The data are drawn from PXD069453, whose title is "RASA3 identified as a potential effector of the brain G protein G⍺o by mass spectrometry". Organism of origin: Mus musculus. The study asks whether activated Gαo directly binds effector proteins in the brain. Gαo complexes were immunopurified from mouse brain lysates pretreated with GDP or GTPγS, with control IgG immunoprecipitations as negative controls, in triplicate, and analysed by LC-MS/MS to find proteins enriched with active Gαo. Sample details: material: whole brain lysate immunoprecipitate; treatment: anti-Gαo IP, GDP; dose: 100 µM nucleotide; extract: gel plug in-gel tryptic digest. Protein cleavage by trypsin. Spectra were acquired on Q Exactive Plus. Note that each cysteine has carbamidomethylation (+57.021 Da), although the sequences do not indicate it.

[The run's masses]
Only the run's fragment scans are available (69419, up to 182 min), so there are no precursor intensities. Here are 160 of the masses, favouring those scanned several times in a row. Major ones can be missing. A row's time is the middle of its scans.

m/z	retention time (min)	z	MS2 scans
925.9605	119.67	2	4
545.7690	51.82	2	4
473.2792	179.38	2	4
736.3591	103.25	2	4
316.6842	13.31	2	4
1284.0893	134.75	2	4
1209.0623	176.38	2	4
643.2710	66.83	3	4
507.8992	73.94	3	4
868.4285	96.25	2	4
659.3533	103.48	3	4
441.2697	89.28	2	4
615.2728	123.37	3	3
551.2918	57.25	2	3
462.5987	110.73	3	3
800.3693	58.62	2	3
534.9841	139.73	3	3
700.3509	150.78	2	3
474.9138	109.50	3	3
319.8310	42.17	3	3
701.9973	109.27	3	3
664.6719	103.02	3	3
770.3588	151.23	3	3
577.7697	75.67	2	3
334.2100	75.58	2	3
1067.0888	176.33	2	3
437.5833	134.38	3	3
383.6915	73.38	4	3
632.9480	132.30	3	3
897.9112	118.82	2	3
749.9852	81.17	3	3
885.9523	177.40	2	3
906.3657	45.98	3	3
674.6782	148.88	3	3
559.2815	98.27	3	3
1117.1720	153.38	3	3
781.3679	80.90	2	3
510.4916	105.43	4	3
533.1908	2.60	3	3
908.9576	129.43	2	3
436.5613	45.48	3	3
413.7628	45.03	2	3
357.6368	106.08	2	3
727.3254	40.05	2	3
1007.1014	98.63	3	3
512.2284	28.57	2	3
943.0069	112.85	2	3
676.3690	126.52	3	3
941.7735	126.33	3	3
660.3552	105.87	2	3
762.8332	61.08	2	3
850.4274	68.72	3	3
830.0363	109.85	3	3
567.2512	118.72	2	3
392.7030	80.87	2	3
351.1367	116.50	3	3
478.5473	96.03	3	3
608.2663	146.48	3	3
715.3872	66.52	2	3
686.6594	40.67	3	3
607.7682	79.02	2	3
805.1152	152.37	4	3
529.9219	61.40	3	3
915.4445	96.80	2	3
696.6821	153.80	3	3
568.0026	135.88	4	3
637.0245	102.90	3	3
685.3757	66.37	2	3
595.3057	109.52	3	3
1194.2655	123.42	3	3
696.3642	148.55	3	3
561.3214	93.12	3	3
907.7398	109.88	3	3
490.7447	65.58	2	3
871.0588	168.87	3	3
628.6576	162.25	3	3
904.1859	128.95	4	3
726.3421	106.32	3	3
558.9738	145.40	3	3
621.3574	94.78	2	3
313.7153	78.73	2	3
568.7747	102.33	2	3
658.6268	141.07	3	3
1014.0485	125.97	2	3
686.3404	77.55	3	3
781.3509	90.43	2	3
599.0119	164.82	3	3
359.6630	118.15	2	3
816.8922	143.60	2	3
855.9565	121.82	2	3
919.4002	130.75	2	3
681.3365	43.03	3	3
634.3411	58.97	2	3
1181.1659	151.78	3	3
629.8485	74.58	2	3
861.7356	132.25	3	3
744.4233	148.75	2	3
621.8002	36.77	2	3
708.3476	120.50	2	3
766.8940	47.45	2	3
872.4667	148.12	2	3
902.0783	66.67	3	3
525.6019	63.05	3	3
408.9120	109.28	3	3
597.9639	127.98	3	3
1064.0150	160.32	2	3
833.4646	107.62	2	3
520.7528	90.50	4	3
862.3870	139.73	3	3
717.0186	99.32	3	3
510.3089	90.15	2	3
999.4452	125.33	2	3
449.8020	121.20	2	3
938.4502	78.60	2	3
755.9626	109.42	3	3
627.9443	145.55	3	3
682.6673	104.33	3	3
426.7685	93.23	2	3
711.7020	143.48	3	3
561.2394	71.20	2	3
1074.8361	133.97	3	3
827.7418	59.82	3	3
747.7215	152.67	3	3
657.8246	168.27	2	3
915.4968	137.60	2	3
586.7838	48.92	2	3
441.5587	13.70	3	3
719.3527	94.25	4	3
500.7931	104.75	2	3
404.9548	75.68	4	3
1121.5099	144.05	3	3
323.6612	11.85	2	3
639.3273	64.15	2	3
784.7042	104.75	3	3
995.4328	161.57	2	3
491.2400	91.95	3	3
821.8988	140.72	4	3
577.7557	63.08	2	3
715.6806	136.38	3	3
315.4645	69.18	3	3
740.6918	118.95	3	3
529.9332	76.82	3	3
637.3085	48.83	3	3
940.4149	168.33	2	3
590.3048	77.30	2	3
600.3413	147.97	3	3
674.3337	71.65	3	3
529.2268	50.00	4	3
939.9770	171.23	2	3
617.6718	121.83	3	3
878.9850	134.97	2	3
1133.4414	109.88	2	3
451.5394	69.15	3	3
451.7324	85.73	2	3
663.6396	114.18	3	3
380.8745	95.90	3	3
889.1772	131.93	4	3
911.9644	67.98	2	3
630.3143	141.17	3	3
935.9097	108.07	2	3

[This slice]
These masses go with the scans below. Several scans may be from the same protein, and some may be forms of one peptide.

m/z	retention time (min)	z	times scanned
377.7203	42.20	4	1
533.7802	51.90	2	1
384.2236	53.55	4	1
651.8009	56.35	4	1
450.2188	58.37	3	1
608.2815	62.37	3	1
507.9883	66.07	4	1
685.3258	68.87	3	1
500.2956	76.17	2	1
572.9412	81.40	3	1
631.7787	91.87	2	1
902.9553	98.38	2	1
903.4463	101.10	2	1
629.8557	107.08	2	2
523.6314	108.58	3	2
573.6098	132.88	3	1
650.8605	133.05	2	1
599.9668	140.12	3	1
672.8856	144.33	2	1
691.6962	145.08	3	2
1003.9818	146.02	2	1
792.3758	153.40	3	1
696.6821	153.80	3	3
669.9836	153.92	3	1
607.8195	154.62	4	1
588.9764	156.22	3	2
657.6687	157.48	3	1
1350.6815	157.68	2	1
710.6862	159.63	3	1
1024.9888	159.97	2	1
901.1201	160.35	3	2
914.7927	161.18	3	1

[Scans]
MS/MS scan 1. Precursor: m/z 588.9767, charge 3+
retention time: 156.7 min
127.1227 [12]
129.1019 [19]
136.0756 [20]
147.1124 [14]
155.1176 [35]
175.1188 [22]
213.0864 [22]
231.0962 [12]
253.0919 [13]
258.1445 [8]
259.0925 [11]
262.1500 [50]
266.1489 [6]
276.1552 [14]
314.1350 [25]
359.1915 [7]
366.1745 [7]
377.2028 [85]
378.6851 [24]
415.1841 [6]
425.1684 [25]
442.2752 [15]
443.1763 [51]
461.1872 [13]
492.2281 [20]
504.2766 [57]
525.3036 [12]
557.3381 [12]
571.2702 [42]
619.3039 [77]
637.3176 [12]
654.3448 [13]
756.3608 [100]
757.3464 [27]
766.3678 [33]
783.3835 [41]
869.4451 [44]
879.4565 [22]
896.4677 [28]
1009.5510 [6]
Peak labels: a1+ = 127.1227, b1+ = 155.1176, y1+ = 175.1188, int EE-CO = 231.0962, int HD = 253.0919, int EE = 259.0925, y2+ = 262.1500, b2-NH3+ = 266.1489, int LHD = 366.1745, y6++ = 378.6851, y4+ = 504.2766, b4+ = 525.3036, y5+ = 619.3039, b5-NH3+ = 637.3176, b5+ = 654.3448, y6+ = 756.3608, b6+ = 783.3835, y7+ = 869.4451, b7+ = 896.4677, b8+ = 1009.5510
Peptide: [Delta:H(2)C(2)]-KQELEEILHDLESR [strong]

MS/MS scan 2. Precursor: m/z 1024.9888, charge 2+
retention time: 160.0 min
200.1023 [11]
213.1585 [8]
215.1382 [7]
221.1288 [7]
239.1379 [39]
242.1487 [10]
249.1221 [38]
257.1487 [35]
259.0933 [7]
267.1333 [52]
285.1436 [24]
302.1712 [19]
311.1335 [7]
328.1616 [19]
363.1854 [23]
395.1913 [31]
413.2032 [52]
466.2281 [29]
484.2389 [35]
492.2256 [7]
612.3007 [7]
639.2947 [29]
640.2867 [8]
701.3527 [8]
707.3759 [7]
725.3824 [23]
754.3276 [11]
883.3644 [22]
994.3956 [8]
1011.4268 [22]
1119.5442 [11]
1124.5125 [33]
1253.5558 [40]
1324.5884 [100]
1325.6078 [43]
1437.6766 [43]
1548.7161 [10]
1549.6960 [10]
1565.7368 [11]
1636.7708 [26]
Peak labels: int QA = 200.1023, int LQ = 242.1487, a2+ = 257.1487, b2-H2O+ = 267.1333, b2+ = 285.1436, int QAQ = 328.1616, y3+ = 363.1854, b3-H2O+ = 395.1913, b3+ = 413.2032, b4-H2O+ = 466.2281, b4+ = 484.2389, y4+ = 492.2256, b5+ = 612.3007, y5+ = 639.2947, b6-H2O+ = 707.3759, b6+ = 725.3824, y6+ = 754.3276, y7+ = 883.3644, y8-NH3+ = 994.3956, y8+ = 1011.4268, y9+ = 1124.5125, y10+ = 1253.5558, y11+ = 1324.5884, y12+ = 1437.6766, y13-NH3+ = 1548.7161, y13+ = 1565.7368, y14+ = 1636.7708
Peptide: [Acetyl]-ELQAQIAELQEDFESEK [moderate]

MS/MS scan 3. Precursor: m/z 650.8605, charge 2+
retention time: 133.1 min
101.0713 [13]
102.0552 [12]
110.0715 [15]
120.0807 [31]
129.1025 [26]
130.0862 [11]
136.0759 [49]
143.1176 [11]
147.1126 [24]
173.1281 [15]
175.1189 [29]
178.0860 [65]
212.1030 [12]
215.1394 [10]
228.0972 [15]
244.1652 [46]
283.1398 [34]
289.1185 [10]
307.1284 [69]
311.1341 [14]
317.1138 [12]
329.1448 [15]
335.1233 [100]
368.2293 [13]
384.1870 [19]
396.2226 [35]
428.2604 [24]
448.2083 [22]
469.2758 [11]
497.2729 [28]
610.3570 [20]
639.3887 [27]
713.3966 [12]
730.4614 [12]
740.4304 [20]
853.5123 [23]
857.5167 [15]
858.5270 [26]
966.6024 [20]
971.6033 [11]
Peak labels: Imm-E = 102.0552, y1-H2O+ = 129.1025, y1-NH3+ = 130.0862, Imm-Y = 136.0759, y1+ = 147.1126, a1+ = 178.0860, int PN = 212.1030, int LT = 215.1394, y2+ = 244.1652, int PNA = 283.1398, a2+ = 307.1284, b2-H2O+ = 317.1138, b2+ = 335.1233, int TPNA = 384.1870, int PNAI = 396.2226, b3+ = 448.2083, y6+ = 639.3887, y7+ = 740.4304, y8+ = 853.5123, y9+ = 966.6024
Peptide: [Acetyl]-YEILTPNAIPK [moderate]

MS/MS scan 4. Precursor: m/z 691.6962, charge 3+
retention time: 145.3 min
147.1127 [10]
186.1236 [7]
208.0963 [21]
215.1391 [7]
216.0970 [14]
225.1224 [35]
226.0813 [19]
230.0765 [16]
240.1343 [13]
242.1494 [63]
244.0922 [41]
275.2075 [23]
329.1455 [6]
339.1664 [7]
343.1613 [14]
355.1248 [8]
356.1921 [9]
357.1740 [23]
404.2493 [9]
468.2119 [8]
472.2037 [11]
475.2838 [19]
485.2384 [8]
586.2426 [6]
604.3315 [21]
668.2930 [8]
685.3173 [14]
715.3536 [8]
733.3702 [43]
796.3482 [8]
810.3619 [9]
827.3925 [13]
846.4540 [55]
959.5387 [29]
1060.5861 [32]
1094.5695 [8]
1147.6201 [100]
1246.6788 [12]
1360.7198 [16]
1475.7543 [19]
Peak labels: y1+ = 147.1127, int TL = 215.1391, int NE-CO = 216.0970, b2-NH3+ = 225.1224, int NE-H2O = 226.0813, int DN = 230.0765, b2+ = 242.1494, int NE = 244.0922, y2+ = 275.2075, int DNV = 329.1455, b3-NH3+ = 339.1664, int LDN = 343.1613, b3+ = 356.1921, int NEL = 357.1740, y3+ = 404.2493, b4-NH3+ = 468.2119, int NELD = 472.2037, y4+ = 475.2838, b4+ = 485.2384, y5+ = 604.3315, y6-H2O+ = 715.3536, y6+ = 733.3702, b7-NH3+ = 810.3619, b7+ = 827.3925, y7+ = 846.4540, y8+ = 959.5387, y9+ = 1060.5861, y10+ = 1147.6201, y11+ = 1246.6788, y12+ = 1360.7198, y13+ = 1475.7543
Peptide: LQNELDNVSTLLEEAEKK [very strong]

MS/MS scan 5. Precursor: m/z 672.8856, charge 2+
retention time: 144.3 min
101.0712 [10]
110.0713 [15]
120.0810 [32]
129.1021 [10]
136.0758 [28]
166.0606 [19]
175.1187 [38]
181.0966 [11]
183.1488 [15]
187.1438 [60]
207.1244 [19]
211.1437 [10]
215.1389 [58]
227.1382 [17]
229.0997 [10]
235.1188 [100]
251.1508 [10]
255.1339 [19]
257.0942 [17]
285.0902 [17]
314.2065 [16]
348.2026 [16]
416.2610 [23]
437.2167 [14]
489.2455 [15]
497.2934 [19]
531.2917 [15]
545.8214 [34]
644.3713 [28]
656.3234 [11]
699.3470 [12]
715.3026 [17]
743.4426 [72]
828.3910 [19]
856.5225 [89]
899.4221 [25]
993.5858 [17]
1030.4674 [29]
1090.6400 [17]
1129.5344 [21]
Peak labels: Imm-Q = 101.0712, Imm-H = 110.0713, y1+ = 175.1187, int PH-CO = 207.1244, a2+ = 227.1382, int PH = 235.1188, int HL = 251.1508, b2+ = 255.1339, int PHL = 348.2026, y3+ = 416.2610, b4+ = 489.2455, y8++ = 497.2934, y4+ = 531.2917, y9++ = 545.8214, y5+ = 644.3713, y6+ = 743.4426, y7+ = 856.5225, y8+ = 993.5858, y9+ = 1090.6400
Peptide: [Delta:H(2)C(2)]-LDPHLVLDQLR [strong]

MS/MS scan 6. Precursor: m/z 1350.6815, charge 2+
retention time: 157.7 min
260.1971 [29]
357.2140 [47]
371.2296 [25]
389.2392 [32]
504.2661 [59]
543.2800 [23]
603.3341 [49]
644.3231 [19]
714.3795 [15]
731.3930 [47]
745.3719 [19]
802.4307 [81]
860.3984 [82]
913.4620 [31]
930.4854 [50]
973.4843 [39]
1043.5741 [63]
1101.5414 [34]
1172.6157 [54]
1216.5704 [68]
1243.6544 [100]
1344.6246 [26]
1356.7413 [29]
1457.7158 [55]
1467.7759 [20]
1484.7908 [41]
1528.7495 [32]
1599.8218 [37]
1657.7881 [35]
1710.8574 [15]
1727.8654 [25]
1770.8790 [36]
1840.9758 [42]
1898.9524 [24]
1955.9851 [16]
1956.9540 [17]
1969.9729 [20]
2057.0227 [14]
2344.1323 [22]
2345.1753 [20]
Peak labels: y2+ = 260.1971, b3+ = 357.2140, y3-H2O+ = 371.2296, y3+ = 389.2392, y4+ = 504.2661, b5+ = 543.2800, y5+ = 603.3341, b6+ = 644.3231, y6+ = 731.3930, b7+ = 745.3719, y7+ = 802.4307, b8+ = 860.3984, y8-NH3+ = 913.4620, y8+ = 930.4854, b9+ = 973.4843, y9+ = 1043.5741, b10+ = 1101.5414, y10+ = 1172.6157, b11+ = 1216.5704, y11+ = 1243.6544, b12+ = 1344.6246, y12+ = 1356.7413, b13+ = 1457.7158, y13-NH3+ = 1467.7759, y13+ = 1484.7908, b14+ = 1528.7495, y14+ = 1599.8218, b15+ = 1657.7881, y15-NH3+ = 1710.8574, y15+ = 1727.8654, b16+ = 1770.8790, y16+ = 1840.9758, b17+ = 1898.9524, y17+ = 1955.9851, b18+ = 1969.9729, y18+ = 2057.0227, y21+ = 2344.1323
Peptide: KLDGETTDLQDQIAELQAQVDELK [very strong]

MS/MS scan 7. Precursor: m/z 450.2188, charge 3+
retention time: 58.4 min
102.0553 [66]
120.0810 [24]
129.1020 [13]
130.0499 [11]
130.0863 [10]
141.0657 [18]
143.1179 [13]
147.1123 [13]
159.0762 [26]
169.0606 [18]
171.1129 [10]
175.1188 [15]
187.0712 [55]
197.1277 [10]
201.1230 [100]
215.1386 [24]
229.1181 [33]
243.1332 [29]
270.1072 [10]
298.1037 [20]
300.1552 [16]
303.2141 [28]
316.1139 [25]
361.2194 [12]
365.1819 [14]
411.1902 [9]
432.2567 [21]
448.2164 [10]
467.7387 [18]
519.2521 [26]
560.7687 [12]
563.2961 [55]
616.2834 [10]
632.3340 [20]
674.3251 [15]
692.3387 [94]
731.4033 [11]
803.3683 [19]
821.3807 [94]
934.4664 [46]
Peak labels: Imm-E = 102.0553, y1-H2O+ = 129.1020, y1-NH3+ = 130.0863, y1+ = 147.1123, int EG-CO = 159.0762, int EG-H2O = 169.0606, int EG = 187.0712, a2+ = 201.1230, int EL-CO = 215.1386, b2+ = 229.1181, int EL = 243.1332, int EGE-H2O = 298.1037, int GEL = 300.1552, y2+ = 303.2141, int EGE = 316.1139, y6++ = 411.1902, y3+ = 432.2567, y7++ = 467.7387, y9++ = 560.7687, y4+ = 563.2961, y10-H2O++ = 616.2834, y5-H2O+ = 674.3251, y5+ = 692.3387, y6-H2O+ = 803.3683, y6+ = 821.3807, y7+ = 934.4664
Peptide: VEGELEEMERK [very strong]

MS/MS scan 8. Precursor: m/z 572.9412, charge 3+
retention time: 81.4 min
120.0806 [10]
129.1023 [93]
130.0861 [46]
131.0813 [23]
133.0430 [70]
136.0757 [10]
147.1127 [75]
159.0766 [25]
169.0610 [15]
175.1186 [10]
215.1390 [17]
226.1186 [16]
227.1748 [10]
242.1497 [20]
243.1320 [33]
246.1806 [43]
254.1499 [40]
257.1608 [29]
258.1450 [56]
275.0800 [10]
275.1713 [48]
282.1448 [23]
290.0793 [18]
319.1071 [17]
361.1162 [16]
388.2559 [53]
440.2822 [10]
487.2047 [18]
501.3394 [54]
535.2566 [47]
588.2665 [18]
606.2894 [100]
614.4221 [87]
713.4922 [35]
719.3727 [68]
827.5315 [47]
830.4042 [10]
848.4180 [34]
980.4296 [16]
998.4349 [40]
Peak labels: y1-H2O+ = 129.1023, y1-NH3+ = 130.0861, Imm-C(cam) = 133.0430, y1+ = 147.1127, b2+ = 169.0610, y2+ = 246.1806, a3+ = 254.1499, b3+ = 282.1448, int ACE = 361.1162, y4+ = 535.2566, y5+ = 606.2894, y6+ = 719.3727, y7-H2O+ = 830.4042, y7+ = 848.4180, b9-H2O+ = 980.4296, b9+ = 998.4349
Peptide: [Gln->pyro-Glu]-QGLETDNKELACEVK [very strong]

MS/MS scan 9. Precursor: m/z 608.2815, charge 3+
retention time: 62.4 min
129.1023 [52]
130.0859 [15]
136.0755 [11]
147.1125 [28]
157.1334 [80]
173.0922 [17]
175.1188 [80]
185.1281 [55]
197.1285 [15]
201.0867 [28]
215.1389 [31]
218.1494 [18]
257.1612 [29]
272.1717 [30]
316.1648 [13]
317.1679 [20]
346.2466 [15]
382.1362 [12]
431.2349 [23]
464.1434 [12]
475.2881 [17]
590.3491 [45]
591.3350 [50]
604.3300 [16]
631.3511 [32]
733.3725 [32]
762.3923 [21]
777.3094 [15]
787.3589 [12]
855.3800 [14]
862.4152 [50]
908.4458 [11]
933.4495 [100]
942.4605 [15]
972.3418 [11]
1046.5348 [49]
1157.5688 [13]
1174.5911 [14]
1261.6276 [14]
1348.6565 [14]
Peak labels: none made
Peptide: unknown

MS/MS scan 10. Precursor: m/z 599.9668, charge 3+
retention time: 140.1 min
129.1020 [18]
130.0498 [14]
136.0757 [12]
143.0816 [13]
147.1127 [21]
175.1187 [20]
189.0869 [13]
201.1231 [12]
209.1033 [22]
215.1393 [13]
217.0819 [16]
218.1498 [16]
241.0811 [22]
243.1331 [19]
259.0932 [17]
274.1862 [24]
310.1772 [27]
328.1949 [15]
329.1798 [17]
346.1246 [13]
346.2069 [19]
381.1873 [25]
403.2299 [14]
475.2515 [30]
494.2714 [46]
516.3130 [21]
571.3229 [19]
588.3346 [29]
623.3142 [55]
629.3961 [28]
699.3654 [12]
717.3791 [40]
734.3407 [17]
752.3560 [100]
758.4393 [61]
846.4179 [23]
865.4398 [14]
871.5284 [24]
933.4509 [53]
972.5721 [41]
Peak labels: y1-H2O+ = 129.1020, y1+ = 147.1127, int SE-CO = 189.0869, y2-NH3+ = 201.1231, b2+ = 209.1033, int LE-CO = 215.1393, int SE = 217.0819, y2+ = 218.1498, int EE-H2O = 241.0811, int LE = 243.1331, int EE = 259.0932, y3-H2O+ = 328.1949, y3-NH3+ = 329.1798, int SEQ[Deamidated] = 346.1246, y3+ = 346.2069, b4+ = 381.1873, y4+ = 475.2515, b5+ = 494.2714, y5+ = 588.3346, b6+ = 623.3142, y6-H2O+ = 699.3654, y6+ = 717.3791, b7-H2O+ = 734.3407, b7+ = 752.3560, y7+ = 846.4179, b8+ = 865.4398, y8+ = 933.4509
Peptide: HATALEELSEQ[Deamidated]LEQAK [very strong]

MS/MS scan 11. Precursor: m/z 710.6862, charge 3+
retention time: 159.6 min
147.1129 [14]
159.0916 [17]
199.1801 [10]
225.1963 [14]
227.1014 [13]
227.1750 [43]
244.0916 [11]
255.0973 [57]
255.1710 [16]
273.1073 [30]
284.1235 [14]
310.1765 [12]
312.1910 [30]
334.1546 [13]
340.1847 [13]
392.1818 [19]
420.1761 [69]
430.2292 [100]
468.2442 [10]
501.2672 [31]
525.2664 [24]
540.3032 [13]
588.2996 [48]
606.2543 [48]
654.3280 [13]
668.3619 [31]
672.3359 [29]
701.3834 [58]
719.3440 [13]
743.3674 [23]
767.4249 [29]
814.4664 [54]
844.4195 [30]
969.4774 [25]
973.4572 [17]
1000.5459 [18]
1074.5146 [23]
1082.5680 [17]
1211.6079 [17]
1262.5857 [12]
Peak labels: y1+ = 147.1129, a2+ = 227.1750, b2+ = 255.1710, y2+ = 310.1765, b3+ = 312.1910, y4+ = 468.2442, y5+ = 525.2664, b5+ = 540.3032, y6-H2O+ = 654.3280, b6+ = 668.3619, y6+ = 672.3359, y7+ = 743.3674, b7+ = 767.4249, y8+ = 844.4195, y9+ = 973.4572, y10+ = 1074.5146, y12+ = 1262.5857
Peptide: [Acetyl]-IVGLDQVTGMTETAFGSAYK [strong]

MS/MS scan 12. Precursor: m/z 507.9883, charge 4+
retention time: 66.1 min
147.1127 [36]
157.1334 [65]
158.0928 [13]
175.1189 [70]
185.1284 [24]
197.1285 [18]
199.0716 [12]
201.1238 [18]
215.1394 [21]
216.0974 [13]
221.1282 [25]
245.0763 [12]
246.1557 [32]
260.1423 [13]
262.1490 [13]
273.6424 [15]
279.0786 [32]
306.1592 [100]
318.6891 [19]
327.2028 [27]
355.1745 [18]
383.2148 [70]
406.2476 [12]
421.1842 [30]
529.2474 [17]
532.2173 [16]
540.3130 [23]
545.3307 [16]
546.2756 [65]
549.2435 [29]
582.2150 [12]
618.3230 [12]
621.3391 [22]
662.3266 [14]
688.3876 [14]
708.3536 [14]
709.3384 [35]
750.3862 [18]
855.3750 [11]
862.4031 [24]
Peak labels: a2+ = 157.1334, y1-NH3+ = 158.0928, y1+ = 175.1189, b2+ = 185.1284, y2+ = 306.1592, y3+ = 421.1842, y4-NH3+ = 532.2173, y4+ = 549.2435, y5+ = 662.3266, y7+ = 862.4031
Peptide: ALEDETKNHEAQ[Deamidated]IQDMR [moderate] / ALEDETKN[Deamidated]HEAQIQDMR [very weak]

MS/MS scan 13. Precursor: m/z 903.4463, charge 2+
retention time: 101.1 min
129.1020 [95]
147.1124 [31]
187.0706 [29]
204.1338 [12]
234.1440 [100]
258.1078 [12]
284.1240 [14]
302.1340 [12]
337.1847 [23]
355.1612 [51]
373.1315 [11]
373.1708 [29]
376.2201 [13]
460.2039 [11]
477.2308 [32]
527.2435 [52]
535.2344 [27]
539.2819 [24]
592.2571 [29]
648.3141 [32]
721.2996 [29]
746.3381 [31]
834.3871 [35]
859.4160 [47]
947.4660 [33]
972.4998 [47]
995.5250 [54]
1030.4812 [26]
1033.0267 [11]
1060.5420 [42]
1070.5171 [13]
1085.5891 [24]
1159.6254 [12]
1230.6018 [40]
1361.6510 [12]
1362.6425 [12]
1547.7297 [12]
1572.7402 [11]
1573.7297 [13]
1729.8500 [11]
Peak labels: y1-H2O+ = 129.1020, y1+ = 147.1124, y2+ = 234.1440, int EDQ = 373.1315, y4-NH3+ = 460.2039, y4+ = 477.2308, y5+ = 592.2571, y6+ = 721.2996, b6+ = 746.3381, y7+ = 834.3871, b7+ = 859.4160, y8+ = 947.4660, b8+ = 972.4998, y9+ = 1060.5420, b9+ = 1085.5891, y10+ = 1159.6254, b13+ = 1572.7402
Peptide: KMEEEVLLLEDQN[Deamidated]SK [strong]

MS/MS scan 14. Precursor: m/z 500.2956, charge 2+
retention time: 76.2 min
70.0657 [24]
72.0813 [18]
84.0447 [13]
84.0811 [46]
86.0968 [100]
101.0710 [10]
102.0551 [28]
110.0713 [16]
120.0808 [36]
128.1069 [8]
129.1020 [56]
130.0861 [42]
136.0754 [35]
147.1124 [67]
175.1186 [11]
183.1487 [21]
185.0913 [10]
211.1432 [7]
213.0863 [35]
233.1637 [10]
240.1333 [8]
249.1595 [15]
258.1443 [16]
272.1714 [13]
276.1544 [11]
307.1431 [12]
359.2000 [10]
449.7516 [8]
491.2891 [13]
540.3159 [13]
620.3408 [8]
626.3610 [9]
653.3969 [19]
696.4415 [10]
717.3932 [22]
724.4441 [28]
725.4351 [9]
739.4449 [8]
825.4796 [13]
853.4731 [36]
Peak labels: Imm-V = 72.0813, Imm-E-H2O = 84.0447, Imm-K-NH3 = 84.0811, Imm-L/I = 86.0968, Imm-E = 102.0551, a1+ = 128.1069, y1-H2O+ = 129.1020, y1-NH3+ = 130.0861, y1+ = 147.1124, y2-H2O+ = 258.1443, y2+ = 276.1544, prec-H2O++ = 491.2891, b4+ = 540.3159, b5+ = 653.3969, a6+ = 696.4415, b6+ = 724.4441, a7+ = 825.4796, b7+ = 853.4731
Peptide: [Acetyl]-LRVELAEK [weak]

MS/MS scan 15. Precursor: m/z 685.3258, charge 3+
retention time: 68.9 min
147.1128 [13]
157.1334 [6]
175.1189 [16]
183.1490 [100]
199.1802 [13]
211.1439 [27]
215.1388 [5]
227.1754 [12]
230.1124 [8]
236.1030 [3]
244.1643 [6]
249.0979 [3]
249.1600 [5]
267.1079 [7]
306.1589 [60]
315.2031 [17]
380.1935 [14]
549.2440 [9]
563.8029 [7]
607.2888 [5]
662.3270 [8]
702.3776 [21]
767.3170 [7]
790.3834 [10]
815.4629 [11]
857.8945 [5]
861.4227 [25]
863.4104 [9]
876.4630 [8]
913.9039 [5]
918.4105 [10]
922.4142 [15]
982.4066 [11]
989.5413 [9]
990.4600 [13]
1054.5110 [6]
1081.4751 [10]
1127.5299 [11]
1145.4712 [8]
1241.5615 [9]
Peak labels: y1+ = 175.1189, a2+ = 183.1490, b2+ = 211.1439, int HE-H2O = 249.0979, int HE = 267.1079, y2+ = 306.1589, y4+ = 549.2440, y5+ = 662.3270, y6+ = 790.3834, y14++ = 857.8945, y7+ = 861.4227, y15-NH3++ = 913.9039, y15++ = 922.4142, y8+ = 990.4600, y9+ = 1127.5299, y10+ = 1241.5615
Peptide: [Delta:H(2)C(2)]-ALEDETKNHEAQIQDMR [strong]

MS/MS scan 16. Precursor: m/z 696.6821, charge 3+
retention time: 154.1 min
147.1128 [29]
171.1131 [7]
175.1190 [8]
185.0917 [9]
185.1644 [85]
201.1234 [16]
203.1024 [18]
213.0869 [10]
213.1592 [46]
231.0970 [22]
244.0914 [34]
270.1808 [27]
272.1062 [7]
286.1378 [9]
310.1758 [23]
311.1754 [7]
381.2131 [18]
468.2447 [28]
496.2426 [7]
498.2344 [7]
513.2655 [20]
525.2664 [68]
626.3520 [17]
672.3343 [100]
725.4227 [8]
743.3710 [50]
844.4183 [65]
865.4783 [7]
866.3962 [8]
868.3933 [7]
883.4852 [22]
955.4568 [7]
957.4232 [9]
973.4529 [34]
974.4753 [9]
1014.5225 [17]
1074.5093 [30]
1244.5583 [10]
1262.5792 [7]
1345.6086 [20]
Compared with scan 11, the neutral mass is about 42.01 Da lighter. Recurring here: scan 11's y4+, y5+, y6+, y7+, y8+, y9+, y10+ and y12+. Shifted by that mass: scan 11's b2+ to 213.1592, b3+ to 270.1808, b6+ to 626.3520, b7+ to 725.4227.
Peak labels: y1+ = 147.1128, int GL = 171.1131, a2+ = 185.1644, int VT = 201.1234, int TE-CO = 203.1024, int TE-H2O = 213.0869, b2+ = 213.1592, int TE = 231.0970, int DQ = 244.0914, b3+ = 270.1808, int GLD = 286.1378, y2+ = 310.1758, y3+ = 381.2131, y4+ = 468.2447, y5+ = 525.2664, b6+ = 626.3520, y6+ = 672.3343, b7+ = 725.4227, y7+ = 743.3710, y8+ = 844.4183, b9-H2O+ = 865.4783, b9+ = 883.4852, y9-H2O+ = 955.4568, y9+ = 973.4529, b10+ = 1014.5225, y10+ = 1074.5093, y12-H2O+ = 1244.5583, y12+ = 1262.5792, y13-H2O+ = 1345.6086
Peptide: IVGLDQVTGMTETAFGSAYK [very strong]

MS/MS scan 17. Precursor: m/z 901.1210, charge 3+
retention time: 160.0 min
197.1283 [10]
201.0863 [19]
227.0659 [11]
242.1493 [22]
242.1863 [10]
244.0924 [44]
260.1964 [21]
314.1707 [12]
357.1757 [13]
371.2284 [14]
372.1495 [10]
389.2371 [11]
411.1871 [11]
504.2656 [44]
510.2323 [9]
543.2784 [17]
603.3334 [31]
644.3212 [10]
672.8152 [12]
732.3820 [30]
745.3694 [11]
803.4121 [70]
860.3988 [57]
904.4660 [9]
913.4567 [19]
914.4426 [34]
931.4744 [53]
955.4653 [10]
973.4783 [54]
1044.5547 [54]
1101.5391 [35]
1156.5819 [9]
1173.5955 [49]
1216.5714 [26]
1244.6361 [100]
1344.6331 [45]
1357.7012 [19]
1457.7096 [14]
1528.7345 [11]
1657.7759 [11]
Against scan 6, this peptide measures about 0.99 Da heavier. Recurring here: that scan's b12+, b13+, b14+, b15+, y2+, y3+, y4+ and y5+. Shifted by that mass: scan 6's y6+ to 732.3820, y7+ to 803.4121, y8+ to 931.4744, y9+ to 1044.5547, y10+ to 1173.5955.
Peak labels: int AE = 201.0863, int LQ = 242.1493, b2+ = 242.1863, int QD = 244.0924, y2+ = 260.1964, int IAE = 314.1707, int DLQ = 357.1757, y3-H2O+ = 371.2284, int QDQ = 372.1495, y3+ = 389.2371, y4+ = 504.2656, b5+ = 543.2784, y5+ = 603.3334, b6+ = 644.3212, b12++ = 672.8152, y6+ = 732.3820, b7+ = 745.3694, y7+ = 803.4121, b8+ = 860.3988, y8-H2O+ = 913.4567, y8-NH3+ = 914.4426, y8+ = 931.4744, b9-H2O+ = 955.4653, b9+ = 973.4783, y9+ = 1044.5547, b10+ = 1101.5391, y10-NH3+ = 1156.5819, y10+ = 1173.5955, b11+ = 1216.5714, y11+ = 1244.6361, b12+ = 1344.6331, y12+ = 1357.7012, b13+ = 1457.7096, b14+ = 1528.7345, b15+ = 1657.7759
Peptide: KLDGETTDLQDQIAELQAQ[Deamidated]VDELK [very strong]

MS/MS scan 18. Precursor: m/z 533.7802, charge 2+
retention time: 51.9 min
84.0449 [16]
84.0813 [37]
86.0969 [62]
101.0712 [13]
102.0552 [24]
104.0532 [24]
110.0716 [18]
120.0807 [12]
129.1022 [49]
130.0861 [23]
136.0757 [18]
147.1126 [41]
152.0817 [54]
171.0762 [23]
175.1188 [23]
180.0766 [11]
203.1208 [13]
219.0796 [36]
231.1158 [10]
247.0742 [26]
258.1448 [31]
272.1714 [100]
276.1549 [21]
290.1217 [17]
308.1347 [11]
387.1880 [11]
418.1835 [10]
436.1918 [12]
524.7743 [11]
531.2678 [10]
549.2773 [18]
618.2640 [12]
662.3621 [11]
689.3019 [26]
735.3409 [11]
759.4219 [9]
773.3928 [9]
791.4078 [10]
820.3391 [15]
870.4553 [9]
Peak labels: Imm-E-H2O = 84.0449, Imm-K-NH3 = 84.0813, Imm-L/I = 86.0969, Imm-Q = 101.0712, Imm-E = 102.0552, Imm-H = 110.0716, y1-H2O+ = 129.1022, y1-NH3+ = 130.0861, y1+ = 147.1126, a1+ = 152.0817, b1+ = 180.0766, y2-H2O+ = 258.1448, y2+ = 276.1549, b2-H2O+ = 290.1217, b2+ = 308.1347, y3-H2O+ = 387.1880, b3-H2O+ = 418.1835, b3+ = 436.1918, prec-H2O++ = 524.7743, b4-H2O+ = 531.2678, b4+ = 549.2773, b5+ = 662.3621, y6+ = 759.4219, b6-H2O+ = 773.3928, b6+ = 791.4078, y7-NH3+ = 870.4553
Peptide: [Acetyl]-HQQLLEEK [strong]

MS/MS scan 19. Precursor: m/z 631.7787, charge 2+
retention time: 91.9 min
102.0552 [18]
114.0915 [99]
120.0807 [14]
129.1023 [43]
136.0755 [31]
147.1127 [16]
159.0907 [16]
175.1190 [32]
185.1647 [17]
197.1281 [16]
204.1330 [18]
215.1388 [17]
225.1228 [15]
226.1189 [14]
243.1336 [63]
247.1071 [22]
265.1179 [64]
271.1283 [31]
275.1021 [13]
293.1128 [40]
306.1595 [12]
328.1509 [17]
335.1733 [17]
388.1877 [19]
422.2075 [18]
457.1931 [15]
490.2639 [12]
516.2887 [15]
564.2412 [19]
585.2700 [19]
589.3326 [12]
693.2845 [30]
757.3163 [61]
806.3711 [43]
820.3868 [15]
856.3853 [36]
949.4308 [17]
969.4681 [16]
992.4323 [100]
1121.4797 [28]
Peak labels: Imm-E = 102.0552, a1+ = 114.0915, y1+ = 175.1190, a2+ = 243.1336, b2+ = 271.1283, b3+ = 328.1509, b4+ = 457.1931, y4+ = 564.2412, y5+ = 693.2845, y6+ = 806.3711, y8+ = 992.4323, y9+ = 1121.4797
Peptide: [Acetyl]-VEGELEEMER [strong]

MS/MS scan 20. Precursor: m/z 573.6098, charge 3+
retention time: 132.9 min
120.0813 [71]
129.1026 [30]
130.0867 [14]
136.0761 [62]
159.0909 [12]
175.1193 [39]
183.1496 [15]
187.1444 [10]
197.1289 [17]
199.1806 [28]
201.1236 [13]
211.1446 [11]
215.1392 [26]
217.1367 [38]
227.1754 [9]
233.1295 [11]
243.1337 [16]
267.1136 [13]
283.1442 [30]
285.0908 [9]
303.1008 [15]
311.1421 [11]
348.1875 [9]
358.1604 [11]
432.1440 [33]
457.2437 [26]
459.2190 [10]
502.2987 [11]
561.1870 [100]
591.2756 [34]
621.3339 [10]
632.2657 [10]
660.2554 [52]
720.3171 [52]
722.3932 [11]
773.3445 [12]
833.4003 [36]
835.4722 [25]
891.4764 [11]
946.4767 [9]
Peak labels: y1-H2O+ = 129.1026, y1-NH3+ = 130.0867, int LL-CO = 199.1806, int LE-CO = 215.1392, int LL = 227.1754, int LE = 243.1337, b2-H2O+ = 285.0908, b2+ = 303.1008, y3+ = 348.1875, int EEV = 358.1604, b3+ = 432.1440, y4-NH3+ = 459.2190, b4+ = 561.1870, y5+ = 591.2756, b5+ = 660.2554, y6+ = 720.3171, b6+ = 773.3445, y7+ = 833.4003, y8+ = 946.4767
Peptide: [Acetyl]-MEEEVLLLEDQNSK [strong]

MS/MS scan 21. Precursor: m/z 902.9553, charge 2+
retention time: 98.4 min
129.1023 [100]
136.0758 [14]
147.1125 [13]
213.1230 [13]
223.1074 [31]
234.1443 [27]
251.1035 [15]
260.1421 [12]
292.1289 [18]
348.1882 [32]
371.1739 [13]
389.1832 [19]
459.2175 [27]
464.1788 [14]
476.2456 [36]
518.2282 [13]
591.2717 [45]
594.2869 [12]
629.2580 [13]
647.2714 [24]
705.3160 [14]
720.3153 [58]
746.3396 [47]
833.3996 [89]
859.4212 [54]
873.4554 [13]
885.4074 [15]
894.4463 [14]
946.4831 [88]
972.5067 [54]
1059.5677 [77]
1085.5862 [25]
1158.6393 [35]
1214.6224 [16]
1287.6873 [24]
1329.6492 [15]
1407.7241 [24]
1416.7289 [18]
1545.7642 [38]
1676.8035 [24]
Against scan 13, this peptide measures about 0.98 Da lighter. The peaks in common include that scan's b6+, b7+, b8+, b9+, y1+ and y2+. Shifted by that mass: scan 13's y4+ to 476.2456, y5+ to 591.2717, y6+ to 720.3153, y7+ to 833.3996, y8+ to 946.4831.
Peak labels: y1-H2O+ = 129.1023, y1+ = 147.1125, y2+ = 234.1443, b2+ = 260.1421, y3+ = 348.1882, b3-H2O+ = 371.1739, b3+ = 389.1832, y4-NH3+ = 459.2175, y4+ = 476.2456, b4+ = 518.2282, y5+ = 591.2717, b5-H2O+ = 629.2580, b5+ = 647.2714, y6+ = 720.3153, b6+ = 746.3396, y7+ = 833.3996, b7+ = 859.4212, prec-NH3++ = 894.4463, y8+ = 946.4831, b8+ = 972.5067, y9+ = 1059.5677, b9+ = 1085.5862, y10+ = 1158.6393, b10+ = 1214.6224, y11+ = 1287.6873, b11+ = 1329.6492, y12+ = 1416.7289, y13+ = 1545.7642, y14+ = 1676.8035
Peptide: KMEEEVLLLEDQNSK [very strong]

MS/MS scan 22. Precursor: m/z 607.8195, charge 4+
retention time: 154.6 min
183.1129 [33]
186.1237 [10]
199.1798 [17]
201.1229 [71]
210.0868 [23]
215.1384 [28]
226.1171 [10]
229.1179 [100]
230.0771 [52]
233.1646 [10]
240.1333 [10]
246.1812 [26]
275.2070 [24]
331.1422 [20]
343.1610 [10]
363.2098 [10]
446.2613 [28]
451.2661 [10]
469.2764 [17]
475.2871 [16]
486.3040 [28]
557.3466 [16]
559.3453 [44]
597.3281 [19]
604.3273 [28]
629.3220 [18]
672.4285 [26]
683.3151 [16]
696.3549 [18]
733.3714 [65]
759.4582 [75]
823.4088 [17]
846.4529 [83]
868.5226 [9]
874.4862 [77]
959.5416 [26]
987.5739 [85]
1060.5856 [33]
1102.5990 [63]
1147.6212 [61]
Compared with scan 4, this peptide measures about 355.18 Da heavier. Shared peaks include scan 4's y2+, y4+, y5+, y6+, y7+, y8+, y9+ and y10+. Moved by the same mass: scan 4's b2+ to 597.3281 (b5+ here).
Peak labels: b2-H2O+ = 210.0868, y2+ = 275.2070, int LDN = 343.1610, b4-H2O+ = 451.2661, b4+ = 469.2764, y4+ = 475.2871, b5+ = 597.3281, y5+ = 604.3273, y6+ = 733.3714, y7+ = 846.4529, y8+ = 959.5416, y9+ = 1060.5856, y10+ = 1147.6212
Peptide: [Acetyl]-ANKLQNELDNVSTLLEEAEKK [strong]

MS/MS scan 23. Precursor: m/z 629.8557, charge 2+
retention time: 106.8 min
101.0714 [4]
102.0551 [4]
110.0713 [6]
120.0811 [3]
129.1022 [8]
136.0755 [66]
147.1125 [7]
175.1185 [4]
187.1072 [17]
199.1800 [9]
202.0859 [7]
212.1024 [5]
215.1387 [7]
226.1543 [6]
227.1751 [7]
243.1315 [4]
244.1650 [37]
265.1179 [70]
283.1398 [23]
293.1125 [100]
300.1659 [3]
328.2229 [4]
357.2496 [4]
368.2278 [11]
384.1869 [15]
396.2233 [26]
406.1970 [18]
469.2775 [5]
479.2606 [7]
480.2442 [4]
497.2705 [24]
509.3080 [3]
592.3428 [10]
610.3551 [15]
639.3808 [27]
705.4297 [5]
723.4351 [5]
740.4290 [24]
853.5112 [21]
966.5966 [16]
Peak labels: Imm-E = 102.0551, y1-H2O+ = 129.1022, Imm-Y = 136.0755, y1+ = 147.1125, int IL-CO = 199.1800, int PN = 212.1024, int LT = 215.1387, y2-H2O+ = 226.1543, int IL = 227.1751, int EI = 243.1315, y2+ = 244.1650, a2+ = 265.1179, int PNA = 283.1398, b2+ = 293.1125, int ILT = 328.2229, y3+ = 357.2496, int TPNA = 384.1869, int PNAI = 396.2233, b3+ = 406.1970, y6+ = 639.3808, y7+ = 740.4290, y8+ = 853.5112, y9+ = 966.5966
Peptide: YEILTPNAIPK [very strong]

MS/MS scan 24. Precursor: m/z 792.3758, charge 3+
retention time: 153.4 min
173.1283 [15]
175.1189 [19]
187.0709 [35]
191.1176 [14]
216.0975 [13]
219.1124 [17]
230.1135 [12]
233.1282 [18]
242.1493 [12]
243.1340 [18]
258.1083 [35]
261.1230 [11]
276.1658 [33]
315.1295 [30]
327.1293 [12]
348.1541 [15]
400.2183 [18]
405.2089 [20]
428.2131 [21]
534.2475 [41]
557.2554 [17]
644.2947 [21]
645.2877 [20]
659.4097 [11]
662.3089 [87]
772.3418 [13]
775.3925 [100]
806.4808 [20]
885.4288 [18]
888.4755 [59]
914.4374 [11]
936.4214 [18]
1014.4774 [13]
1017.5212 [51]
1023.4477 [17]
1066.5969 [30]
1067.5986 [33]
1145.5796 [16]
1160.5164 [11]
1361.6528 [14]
Peak labels: y1+ = 175.1189, b2+ = 187.0709, int SQ = 216.0975, a3+ = 230.1135, int QL = 242.1493, int LE = 243.1340, b3+ = 258.1083, y2+ = 276.1658, b4+ = 315.1295, a5+ = 400.2183, y3+ = 405.2089, b5+ = 428.2131, y4+ = 534.2475, b6+ = 557.2554, y5-NH3+ = 645.2877, y5+ = 662.3089, b8+ = 772.3418, y6+ = 775.3925, b9+ = 885.4288, y7+ = 888.4755, b10+ = 1014.4774, y8+ = 1017.5212, y9+ = 1145.5796, y11+ = 1361.6528
Peptide: DAAGLESQLQ[Deamidated]DTQELLQEETR [strong] / DAAGLESQLQDTQELLQEETR as its M+1 isotope [very weak]

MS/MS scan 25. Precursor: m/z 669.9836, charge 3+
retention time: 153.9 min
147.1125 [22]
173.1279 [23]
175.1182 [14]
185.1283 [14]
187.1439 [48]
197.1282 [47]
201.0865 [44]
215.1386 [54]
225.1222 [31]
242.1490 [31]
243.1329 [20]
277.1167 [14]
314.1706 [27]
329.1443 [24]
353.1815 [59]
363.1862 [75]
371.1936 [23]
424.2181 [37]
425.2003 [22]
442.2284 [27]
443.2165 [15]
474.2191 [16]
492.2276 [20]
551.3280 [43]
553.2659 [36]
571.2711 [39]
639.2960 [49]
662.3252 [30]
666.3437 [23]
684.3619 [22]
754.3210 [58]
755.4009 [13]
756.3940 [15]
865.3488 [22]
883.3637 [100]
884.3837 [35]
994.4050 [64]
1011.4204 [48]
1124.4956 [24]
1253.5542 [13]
Peak labels: y1+ = 147.1125, int IA = 185.1283, int AQ[Deamidated] = 201.0865, a2+ = 215.1386, b2-H2O+ = 225.1222, int LQ = 242.1490, b2+ = 243.1329, int FE = 277.1167, int AQ[Deamidated]I = 314.1706, int QAQ[Deamidated] = 329.1443, b3-H2O+ = 353.1815, y3+ = 363.1862, b3+ = 371.1936, b4-H2O+ = 424.2181, b4-NH3+ = 425.2003, b4+ = 442.2284, y4-H2O+ = 474.2191, y4+ = 492.2276, b5-H2O+ = 553.2659, b5+ = 571.2711, y5+ = 639.2960, b6-H2O+ = 666.3437, b6+ = 684.3619, y6+ = 754.3210, y7-H2O+ = 865.3488, y7+ = 883.3637, y8-NH3+ = 994.4050, y8+ = 1011.4204, y9+ = 1124.4956, y10+ = 1253.5542
Peptide: ELQAQ[Deamidated]IAELQEDFESEK [very strong]

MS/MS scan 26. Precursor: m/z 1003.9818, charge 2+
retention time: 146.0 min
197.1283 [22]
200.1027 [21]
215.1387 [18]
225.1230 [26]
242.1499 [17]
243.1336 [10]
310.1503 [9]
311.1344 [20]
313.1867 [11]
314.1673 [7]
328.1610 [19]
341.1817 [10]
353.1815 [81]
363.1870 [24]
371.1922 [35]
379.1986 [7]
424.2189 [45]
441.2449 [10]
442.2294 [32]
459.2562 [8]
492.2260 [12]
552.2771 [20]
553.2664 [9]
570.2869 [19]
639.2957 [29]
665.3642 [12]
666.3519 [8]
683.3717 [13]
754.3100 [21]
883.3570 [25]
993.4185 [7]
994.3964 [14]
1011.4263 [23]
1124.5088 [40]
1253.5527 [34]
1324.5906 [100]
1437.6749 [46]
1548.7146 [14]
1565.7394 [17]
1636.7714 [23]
Relative to scan 25, this peptide measures about 0.98 Da lighter. Shared peaks include that scan's b3+, b4+, y3+, y4+, y5+, y8+, y9+ and y10+. Moved by the same mass: scan 25's b5+ to 570.2869, b6+ to 683.3717.
Peak labels: int QA = 200.1027, a2+ = 215.1387, b2-H2O+ = 225.1230, int LQ = 242.1499, b2+ = 243.1336, int LQA = 313.1867, int QAQ = 328.1610, b3-H2O+ = 353.1815, y3+ = 363.1870, b3+ = 371.1922, b4-H2O+ = 424.2189, int LQAQ = 441.2449, b4+ = 442.2294, y4+ = 492.2260, b5-H2O+ = 552.2771, b5-NH3+ = 553.2664, b5+ = 570.2869, y5+ = 639.2957, b6-H2O+ = 665.3642, b6-NH3+ = 666.3519, b6+ = 683.3717, y8-H2O+ = 993.4185, y8-NH3+ = 994.3964, y8+ = 1011.4263, y9+ = 1124.5088, y10+ = 1253.5527, y11+ = 1324.5906, y12+ = 1437.6749, y13-NH3+ = 1548.7146, y13+ = 1565.7394, y14+ = 1636.7714
Peptide: ELQAQIAELQEDFESEK [very strong]

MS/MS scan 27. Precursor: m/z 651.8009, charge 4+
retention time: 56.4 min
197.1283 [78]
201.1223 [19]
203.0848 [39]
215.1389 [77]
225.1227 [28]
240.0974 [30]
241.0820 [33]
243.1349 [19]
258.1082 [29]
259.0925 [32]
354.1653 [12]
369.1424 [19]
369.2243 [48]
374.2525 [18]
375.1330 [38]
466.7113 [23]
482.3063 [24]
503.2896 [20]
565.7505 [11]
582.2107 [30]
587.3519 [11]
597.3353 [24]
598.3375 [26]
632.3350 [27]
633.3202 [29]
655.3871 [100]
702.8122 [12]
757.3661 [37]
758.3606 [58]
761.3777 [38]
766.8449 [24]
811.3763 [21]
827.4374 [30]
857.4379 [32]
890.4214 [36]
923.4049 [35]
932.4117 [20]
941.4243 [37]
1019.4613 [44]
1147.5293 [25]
Peak labels: a2+ = 215.1389, b2-H2O+ = 225.1227, b2+ = 243.1349, b3-H2O+ = 354.1653, y3+ = 374.2525, y4+ = 503.2896, y9-NH3++ = 565.7505, y5+ = 632.3350, y11++ = 702.8122, b6+ = 758.3606, y6+ = 761.3777, y12++ = 766.8449, y7+ = 890.4214, b8-H2O+ = 941.4243, y8+ = 1019.4613, y9+ = 1147.5293
Peptide: Q[Deamidated]LEEEKNSLQEQQEEEEEARK [strong] / QLEEEKN[Deamidated]SLQEQQEEEEEARK [very weak]

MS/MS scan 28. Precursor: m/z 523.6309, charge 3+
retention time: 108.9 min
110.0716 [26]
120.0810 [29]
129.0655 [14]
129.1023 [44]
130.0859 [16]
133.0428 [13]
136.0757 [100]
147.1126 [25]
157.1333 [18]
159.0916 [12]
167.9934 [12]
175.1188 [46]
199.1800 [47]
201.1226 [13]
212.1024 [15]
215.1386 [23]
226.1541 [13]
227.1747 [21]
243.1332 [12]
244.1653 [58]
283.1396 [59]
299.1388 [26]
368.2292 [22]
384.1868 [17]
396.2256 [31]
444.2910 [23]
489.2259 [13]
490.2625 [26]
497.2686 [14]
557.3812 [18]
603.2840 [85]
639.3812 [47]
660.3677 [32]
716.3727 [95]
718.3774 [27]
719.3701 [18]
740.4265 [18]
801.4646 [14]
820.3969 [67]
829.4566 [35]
Compared with scan 23, this peptide measures about 310.17 Da heavier. The peaks in common include scan 23's y1+, y2+, y6+ and y7+. Moved by the same mass: that scan's b2+ to 603.2840 (b4+ here), b3+ to 716.3727 (b5+ here).
Peak labels: y1-H2O+ = 129.1023, y1-NH3+ = 130.0859, Imm-Y = 136.0757, y1+ = 147.1126, y2-H2O+ = 226.1541, y2+ = 244.1653, int PNA = 283.1396, int TPNA = 384.1868, int PNAI = 396.2256, b4+ = 603.2840, y6+ = 639.3812, b5+ = 716.3727, y7+ = 740.4265, a6+ = 801.4646, b6+ = 829.4566
Peptide: [Delta:H(2)C(2)]-QRYEILTPNAIPK [moderate]

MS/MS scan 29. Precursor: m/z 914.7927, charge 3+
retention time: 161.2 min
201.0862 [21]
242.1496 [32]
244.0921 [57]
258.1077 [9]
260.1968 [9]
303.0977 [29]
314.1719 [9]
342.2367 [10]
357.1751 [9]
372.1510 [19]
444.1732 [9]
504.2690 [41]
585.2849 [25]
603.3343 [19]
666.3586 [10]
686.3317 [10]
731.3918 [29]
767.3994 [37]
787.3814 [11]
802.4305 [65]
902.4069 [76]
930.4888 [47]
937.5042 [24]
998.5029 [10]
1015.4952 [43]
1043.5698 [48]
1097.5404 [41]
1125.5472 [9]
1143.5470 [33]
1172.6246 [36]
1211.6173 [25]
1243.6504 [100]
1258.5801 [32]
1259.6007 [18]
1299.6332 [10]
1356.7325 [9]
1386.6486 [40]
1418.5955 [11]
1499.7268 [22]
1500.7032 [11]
Against scan 6, the neutral mass is about 42.01 Da heavier. Recurring here: that scan's y5+, y6+, y7+, y8+, y9+, y10+, y11+ and y12+. Moved by the same mass: scan 6's b5+ to 585.2849, b6+ to 686.3317, b7+ to 787.3814, b8+ to 902.4069, b9+ to 1015.4952.
Peak labels: int AE = 201.0862, int LQ = 242.1496, int QD = 244.0921, y2+ = 260.1968, int IAE = 314.1719, int DLQ = 357.1751, int QDQ = 372.1510, y4+ = 504.2690, b5+ = 585.2849, y5+ = 603.3343, b6+ = 686.3317, y6+ = 731.3918, b7+ = 787.3814, y7+ = 802.4305, b8+ = 902.4069, y8+ = 930.4888, b9+ = 1015.4952, y9+ = 1043.5698, b10-H2O+ = 1125.5472, b10+ = 1143.5470, y10+ = 1172.6246, y11+ = 1243.6504, b11+ = 1258.5801, y12+ = 1356.7325, b12+ = 1386.6486, b13+ = 1499.7268
Peptide: [Acetyl]-KLDGETTDLQDQIAELQAQVDELK [weak]

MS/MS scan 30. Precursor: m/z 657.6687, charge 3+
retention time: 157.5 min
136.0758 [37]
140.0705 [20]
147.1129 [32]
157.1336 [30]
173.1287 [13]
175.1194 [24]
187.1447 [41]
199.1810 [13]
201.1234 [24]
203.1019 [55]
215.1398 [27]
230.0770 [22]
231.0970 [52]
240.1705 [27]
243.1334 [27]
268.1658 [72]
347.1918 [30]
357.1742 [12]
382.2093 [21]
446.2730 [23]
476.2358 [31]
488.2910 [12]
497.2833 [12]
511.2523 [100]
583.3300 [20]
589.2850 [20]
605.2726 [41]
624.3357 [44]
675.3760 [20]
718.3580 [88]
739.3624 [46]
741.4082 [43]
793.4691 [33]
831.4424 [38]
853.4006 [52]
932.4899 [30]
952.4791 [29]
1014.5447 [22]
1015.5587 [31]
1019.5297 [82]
Peak labels: y1+ = 147.1129, int TL-CO = 187.1447, int TL = 215.1398, int DN = 230.0770, a2+ = 240.1705, int EL = 243.1334, b2+ = 268.1658, y3+ = 347.1918, int NEL = 357.1742, b3+ = 382.2093, y4+ = 476.2358, b4+ = 511.2523, y5+ = 605.2726, b5+ = 624.3357, y6+ = 718.3580, b6+ = 739.3624, y7+ = 831.4424, b7+ = 853.4006, y8+ = 932.4899, b8+ = 952.4791, y9+ = 1019.5297
Peptide: [Delta:H(2)C(2)]-LQNELDNVSTLLEEAEK [strong]

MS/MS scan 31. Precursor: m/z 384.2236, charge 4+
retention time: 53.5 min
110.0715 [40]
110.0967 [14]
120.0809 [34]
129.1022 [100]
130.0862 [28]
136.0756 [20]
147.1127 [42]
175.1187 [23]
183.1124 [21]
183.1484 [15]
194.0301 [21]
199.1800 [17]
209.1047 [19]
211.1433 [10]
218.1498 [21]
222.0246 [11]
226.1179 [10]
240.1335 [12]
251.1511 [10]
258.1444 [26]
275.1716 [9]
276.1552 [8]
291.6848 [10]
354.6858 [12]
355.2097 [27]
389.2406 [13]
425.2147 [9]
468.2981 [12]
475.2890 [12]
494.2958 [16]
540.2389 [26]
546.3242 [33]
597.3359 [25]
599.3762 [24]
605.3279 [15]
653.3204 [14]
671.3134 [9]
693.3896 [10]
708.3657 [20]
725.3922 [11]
Peak labels: Imm-H = 110.0715, y1-H2O+ = 129.1022, y1-NH3+ = 130.0862, y1+ = 147.1127, y2+ = 218.1498, b5++ = 291.6848, y6-NH3++ = 354.6858, y3+ = 355.2097, y4+ = 468.2981, b4-NH3+ = 494.2958, y5+ = 597.3359, b6-NH3+ = 693.3896, y6-NH3+ = 708.3657, y6+ = 725.3922
Peptide: [Delta:H(2)C(2)]-KKLDAQVQELHAK [moderate]

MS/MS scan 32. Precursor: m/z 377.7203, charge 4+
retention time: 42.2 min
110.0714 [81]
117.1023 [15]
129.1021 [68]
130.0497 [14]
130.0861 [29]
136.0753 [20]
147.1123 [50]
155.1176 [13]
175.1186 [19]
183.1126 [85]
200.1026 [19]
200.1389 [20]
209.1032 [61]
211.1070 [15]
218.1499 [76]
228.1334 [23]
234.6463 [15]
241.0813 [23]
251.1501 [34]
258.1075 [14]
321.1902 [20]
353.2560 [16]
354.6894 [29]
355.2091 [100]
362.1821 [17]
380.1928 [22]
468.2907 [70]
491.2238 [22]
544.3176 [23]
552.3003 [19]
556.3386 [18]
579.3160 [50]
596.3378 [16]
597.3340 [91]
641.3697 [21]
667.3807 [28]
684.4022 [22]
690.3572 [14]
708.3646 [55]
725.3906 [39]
Peak labels: Imm-H = 110.0714, b2++ = 129.1021, y1-NH3+ = 130.0861, y1+ = 147.1123, int AQ = 200.1026, y2-H2O+ = 200.1389, int HA = 209.1032, y2+ = 218.1499, int QV = 228.1334, y4++ = 234.6463, int LH = 251.1501, int QE = 258.1075, b3-NH3+ = 353.2560, y6-NH3++ = 354.6894, y3+ = 355.2091, int ELH-H2O = 362.1821, int ELH = 380.1928, y4+ = 468.2907, b5+ = 556.3386, y5-H2O+ = 579.3160, y5+ = 597.3340, b6-NH3+ = 667.3807, b6+ = 684.4022, y6-NH3+ = 708.3646, y6+ = 725.3906
Peptide: KKLDAQVQELHAK [very strong]

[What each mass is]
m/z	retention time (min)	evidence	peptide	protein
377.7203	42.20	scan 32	KKLDAQVQELHAK	Myh10
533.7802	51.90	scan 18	[Acetyl]-HQQLLEEK	Myh10
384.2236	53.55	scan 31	[Delta:H(2)C(2)]-KKLDAQVQELHAK (uncertain)	Myh10, if the peptide is right
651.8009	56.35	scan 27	Q[Deamidated]LEEEKNSLQEQQEEEEEARK (site uncertain)	Myh10
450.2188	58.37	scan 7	VEGELEEMERK	Myh10
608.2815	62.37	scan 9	no label	-
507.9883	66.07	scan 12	ALEDETKNHEAQ[Deamidated]IQDMR (site uncertain)	Myh10
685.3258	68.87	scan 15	[Delta:H(2)C(2)]-ALEDETKNHEAQIQDMR	Myh10
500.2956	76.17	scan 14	[Acetyl]-LRVELAEK (uncertain)	Myh10, if the peptide is right
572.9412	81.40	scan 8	[Gln->pyro-Glu]-QGLETDNKELACEVK	Myh10
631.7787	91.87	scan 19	[Acetyl]-VEGELEEMER	Myh10
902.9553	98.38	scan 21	KMEEEVLLLEDQNSK	Myh10
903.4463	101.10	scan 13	KMEEEVLLLEDQN[Deamidated]SK	Myh10
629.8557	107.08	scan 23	YEILTPNAIPK	Myh10 (or a close relative)
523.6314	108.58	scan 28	[Delta:H(2)C(2)]-QRYEILTPNAIPK (uncertain)	Myh10 (or a close relative), if the peptide is right
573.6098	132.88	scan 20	[Acetyl]-MEEEVLLLEDQNSK	Myh10
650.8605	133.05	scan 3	[Acetyl]-YEILTPNAIPK (uncertain)	Myh10 (or a close relative), if the peptide is right
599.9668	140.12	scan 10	HATALEELSEQ[Deamidated]LEQAK	Myh10
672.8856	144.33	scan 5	[Delta:H(2)C(2)]-LDPHLVLDQLR	Myh10 (or a close relative)
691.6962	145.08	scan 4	LQNELDNVSTLLEEAEKK	Myh10
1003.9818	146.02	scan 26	ELQAQIAELQEDFESEK	Myh10
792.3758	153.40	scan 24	DAAGLESQLQ[Deamidated]DTQELLQEETR	Myh10
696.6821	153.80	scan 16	IVGLDQVTGMTETAFGSAYK	Myh10
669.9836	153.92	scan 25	ELQAQ[Deamidated]IAELQEDFESEK	Myh10
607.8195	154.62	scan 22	[Acetyl]-ANKLQNELDNVSTLLEEAEKK	Myh10
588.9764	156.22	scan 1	[Delta:H(2)C(2)]-KQELEEILHDLESR	Myh10
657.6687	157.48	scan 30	[Delta:H(2)C(2)]-LQNELDNVSTLLEEAEK	Myh10
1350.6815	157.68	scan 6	KLDGETTDLQDQIAELQAQVDELK	Myh10
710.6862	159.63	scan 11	[Acetyl]-IVGLDQVTGMTETAFGSAYK	Myh10
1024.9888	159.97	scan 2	[Acetyl]-ELQAQIAELQEDFESEK (uncertain)	Myh10, if the peptide is right
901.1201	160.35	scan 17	KLDGETTDLQDQIAELQAQ[Deamidated]VDELK	Myh10
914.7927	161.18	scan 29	[Acetyl]-KLDGETTDLQDQIAELQAQVDELK (uncertain)	Myh10, if the peptide is right

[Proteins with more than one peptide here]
- Scans 1, 4, 5, 6, 7, 8, 10, 11, 12, 13, 15, 16, 17, 18, 19, 20, 21, 22, 23, 24, 25, 26, 27, 30 and 32: 20 peptides of Myosin-10 (Myh10, Q61879). These scans cover residues 625-644, 690-700, 728-738, 871-889, 917-930, 982-996, 1059-1082, 1115-1131, 1182-1198, 1201-1216, 1227-1241, 1255-1267, 1282-1302, 1309-1329 and 1340-1360 of its 1976 residues. 2 of the peptides could also come from a close relative. Scans 2, 3, 14, 28, 29 and 31 may belong here too.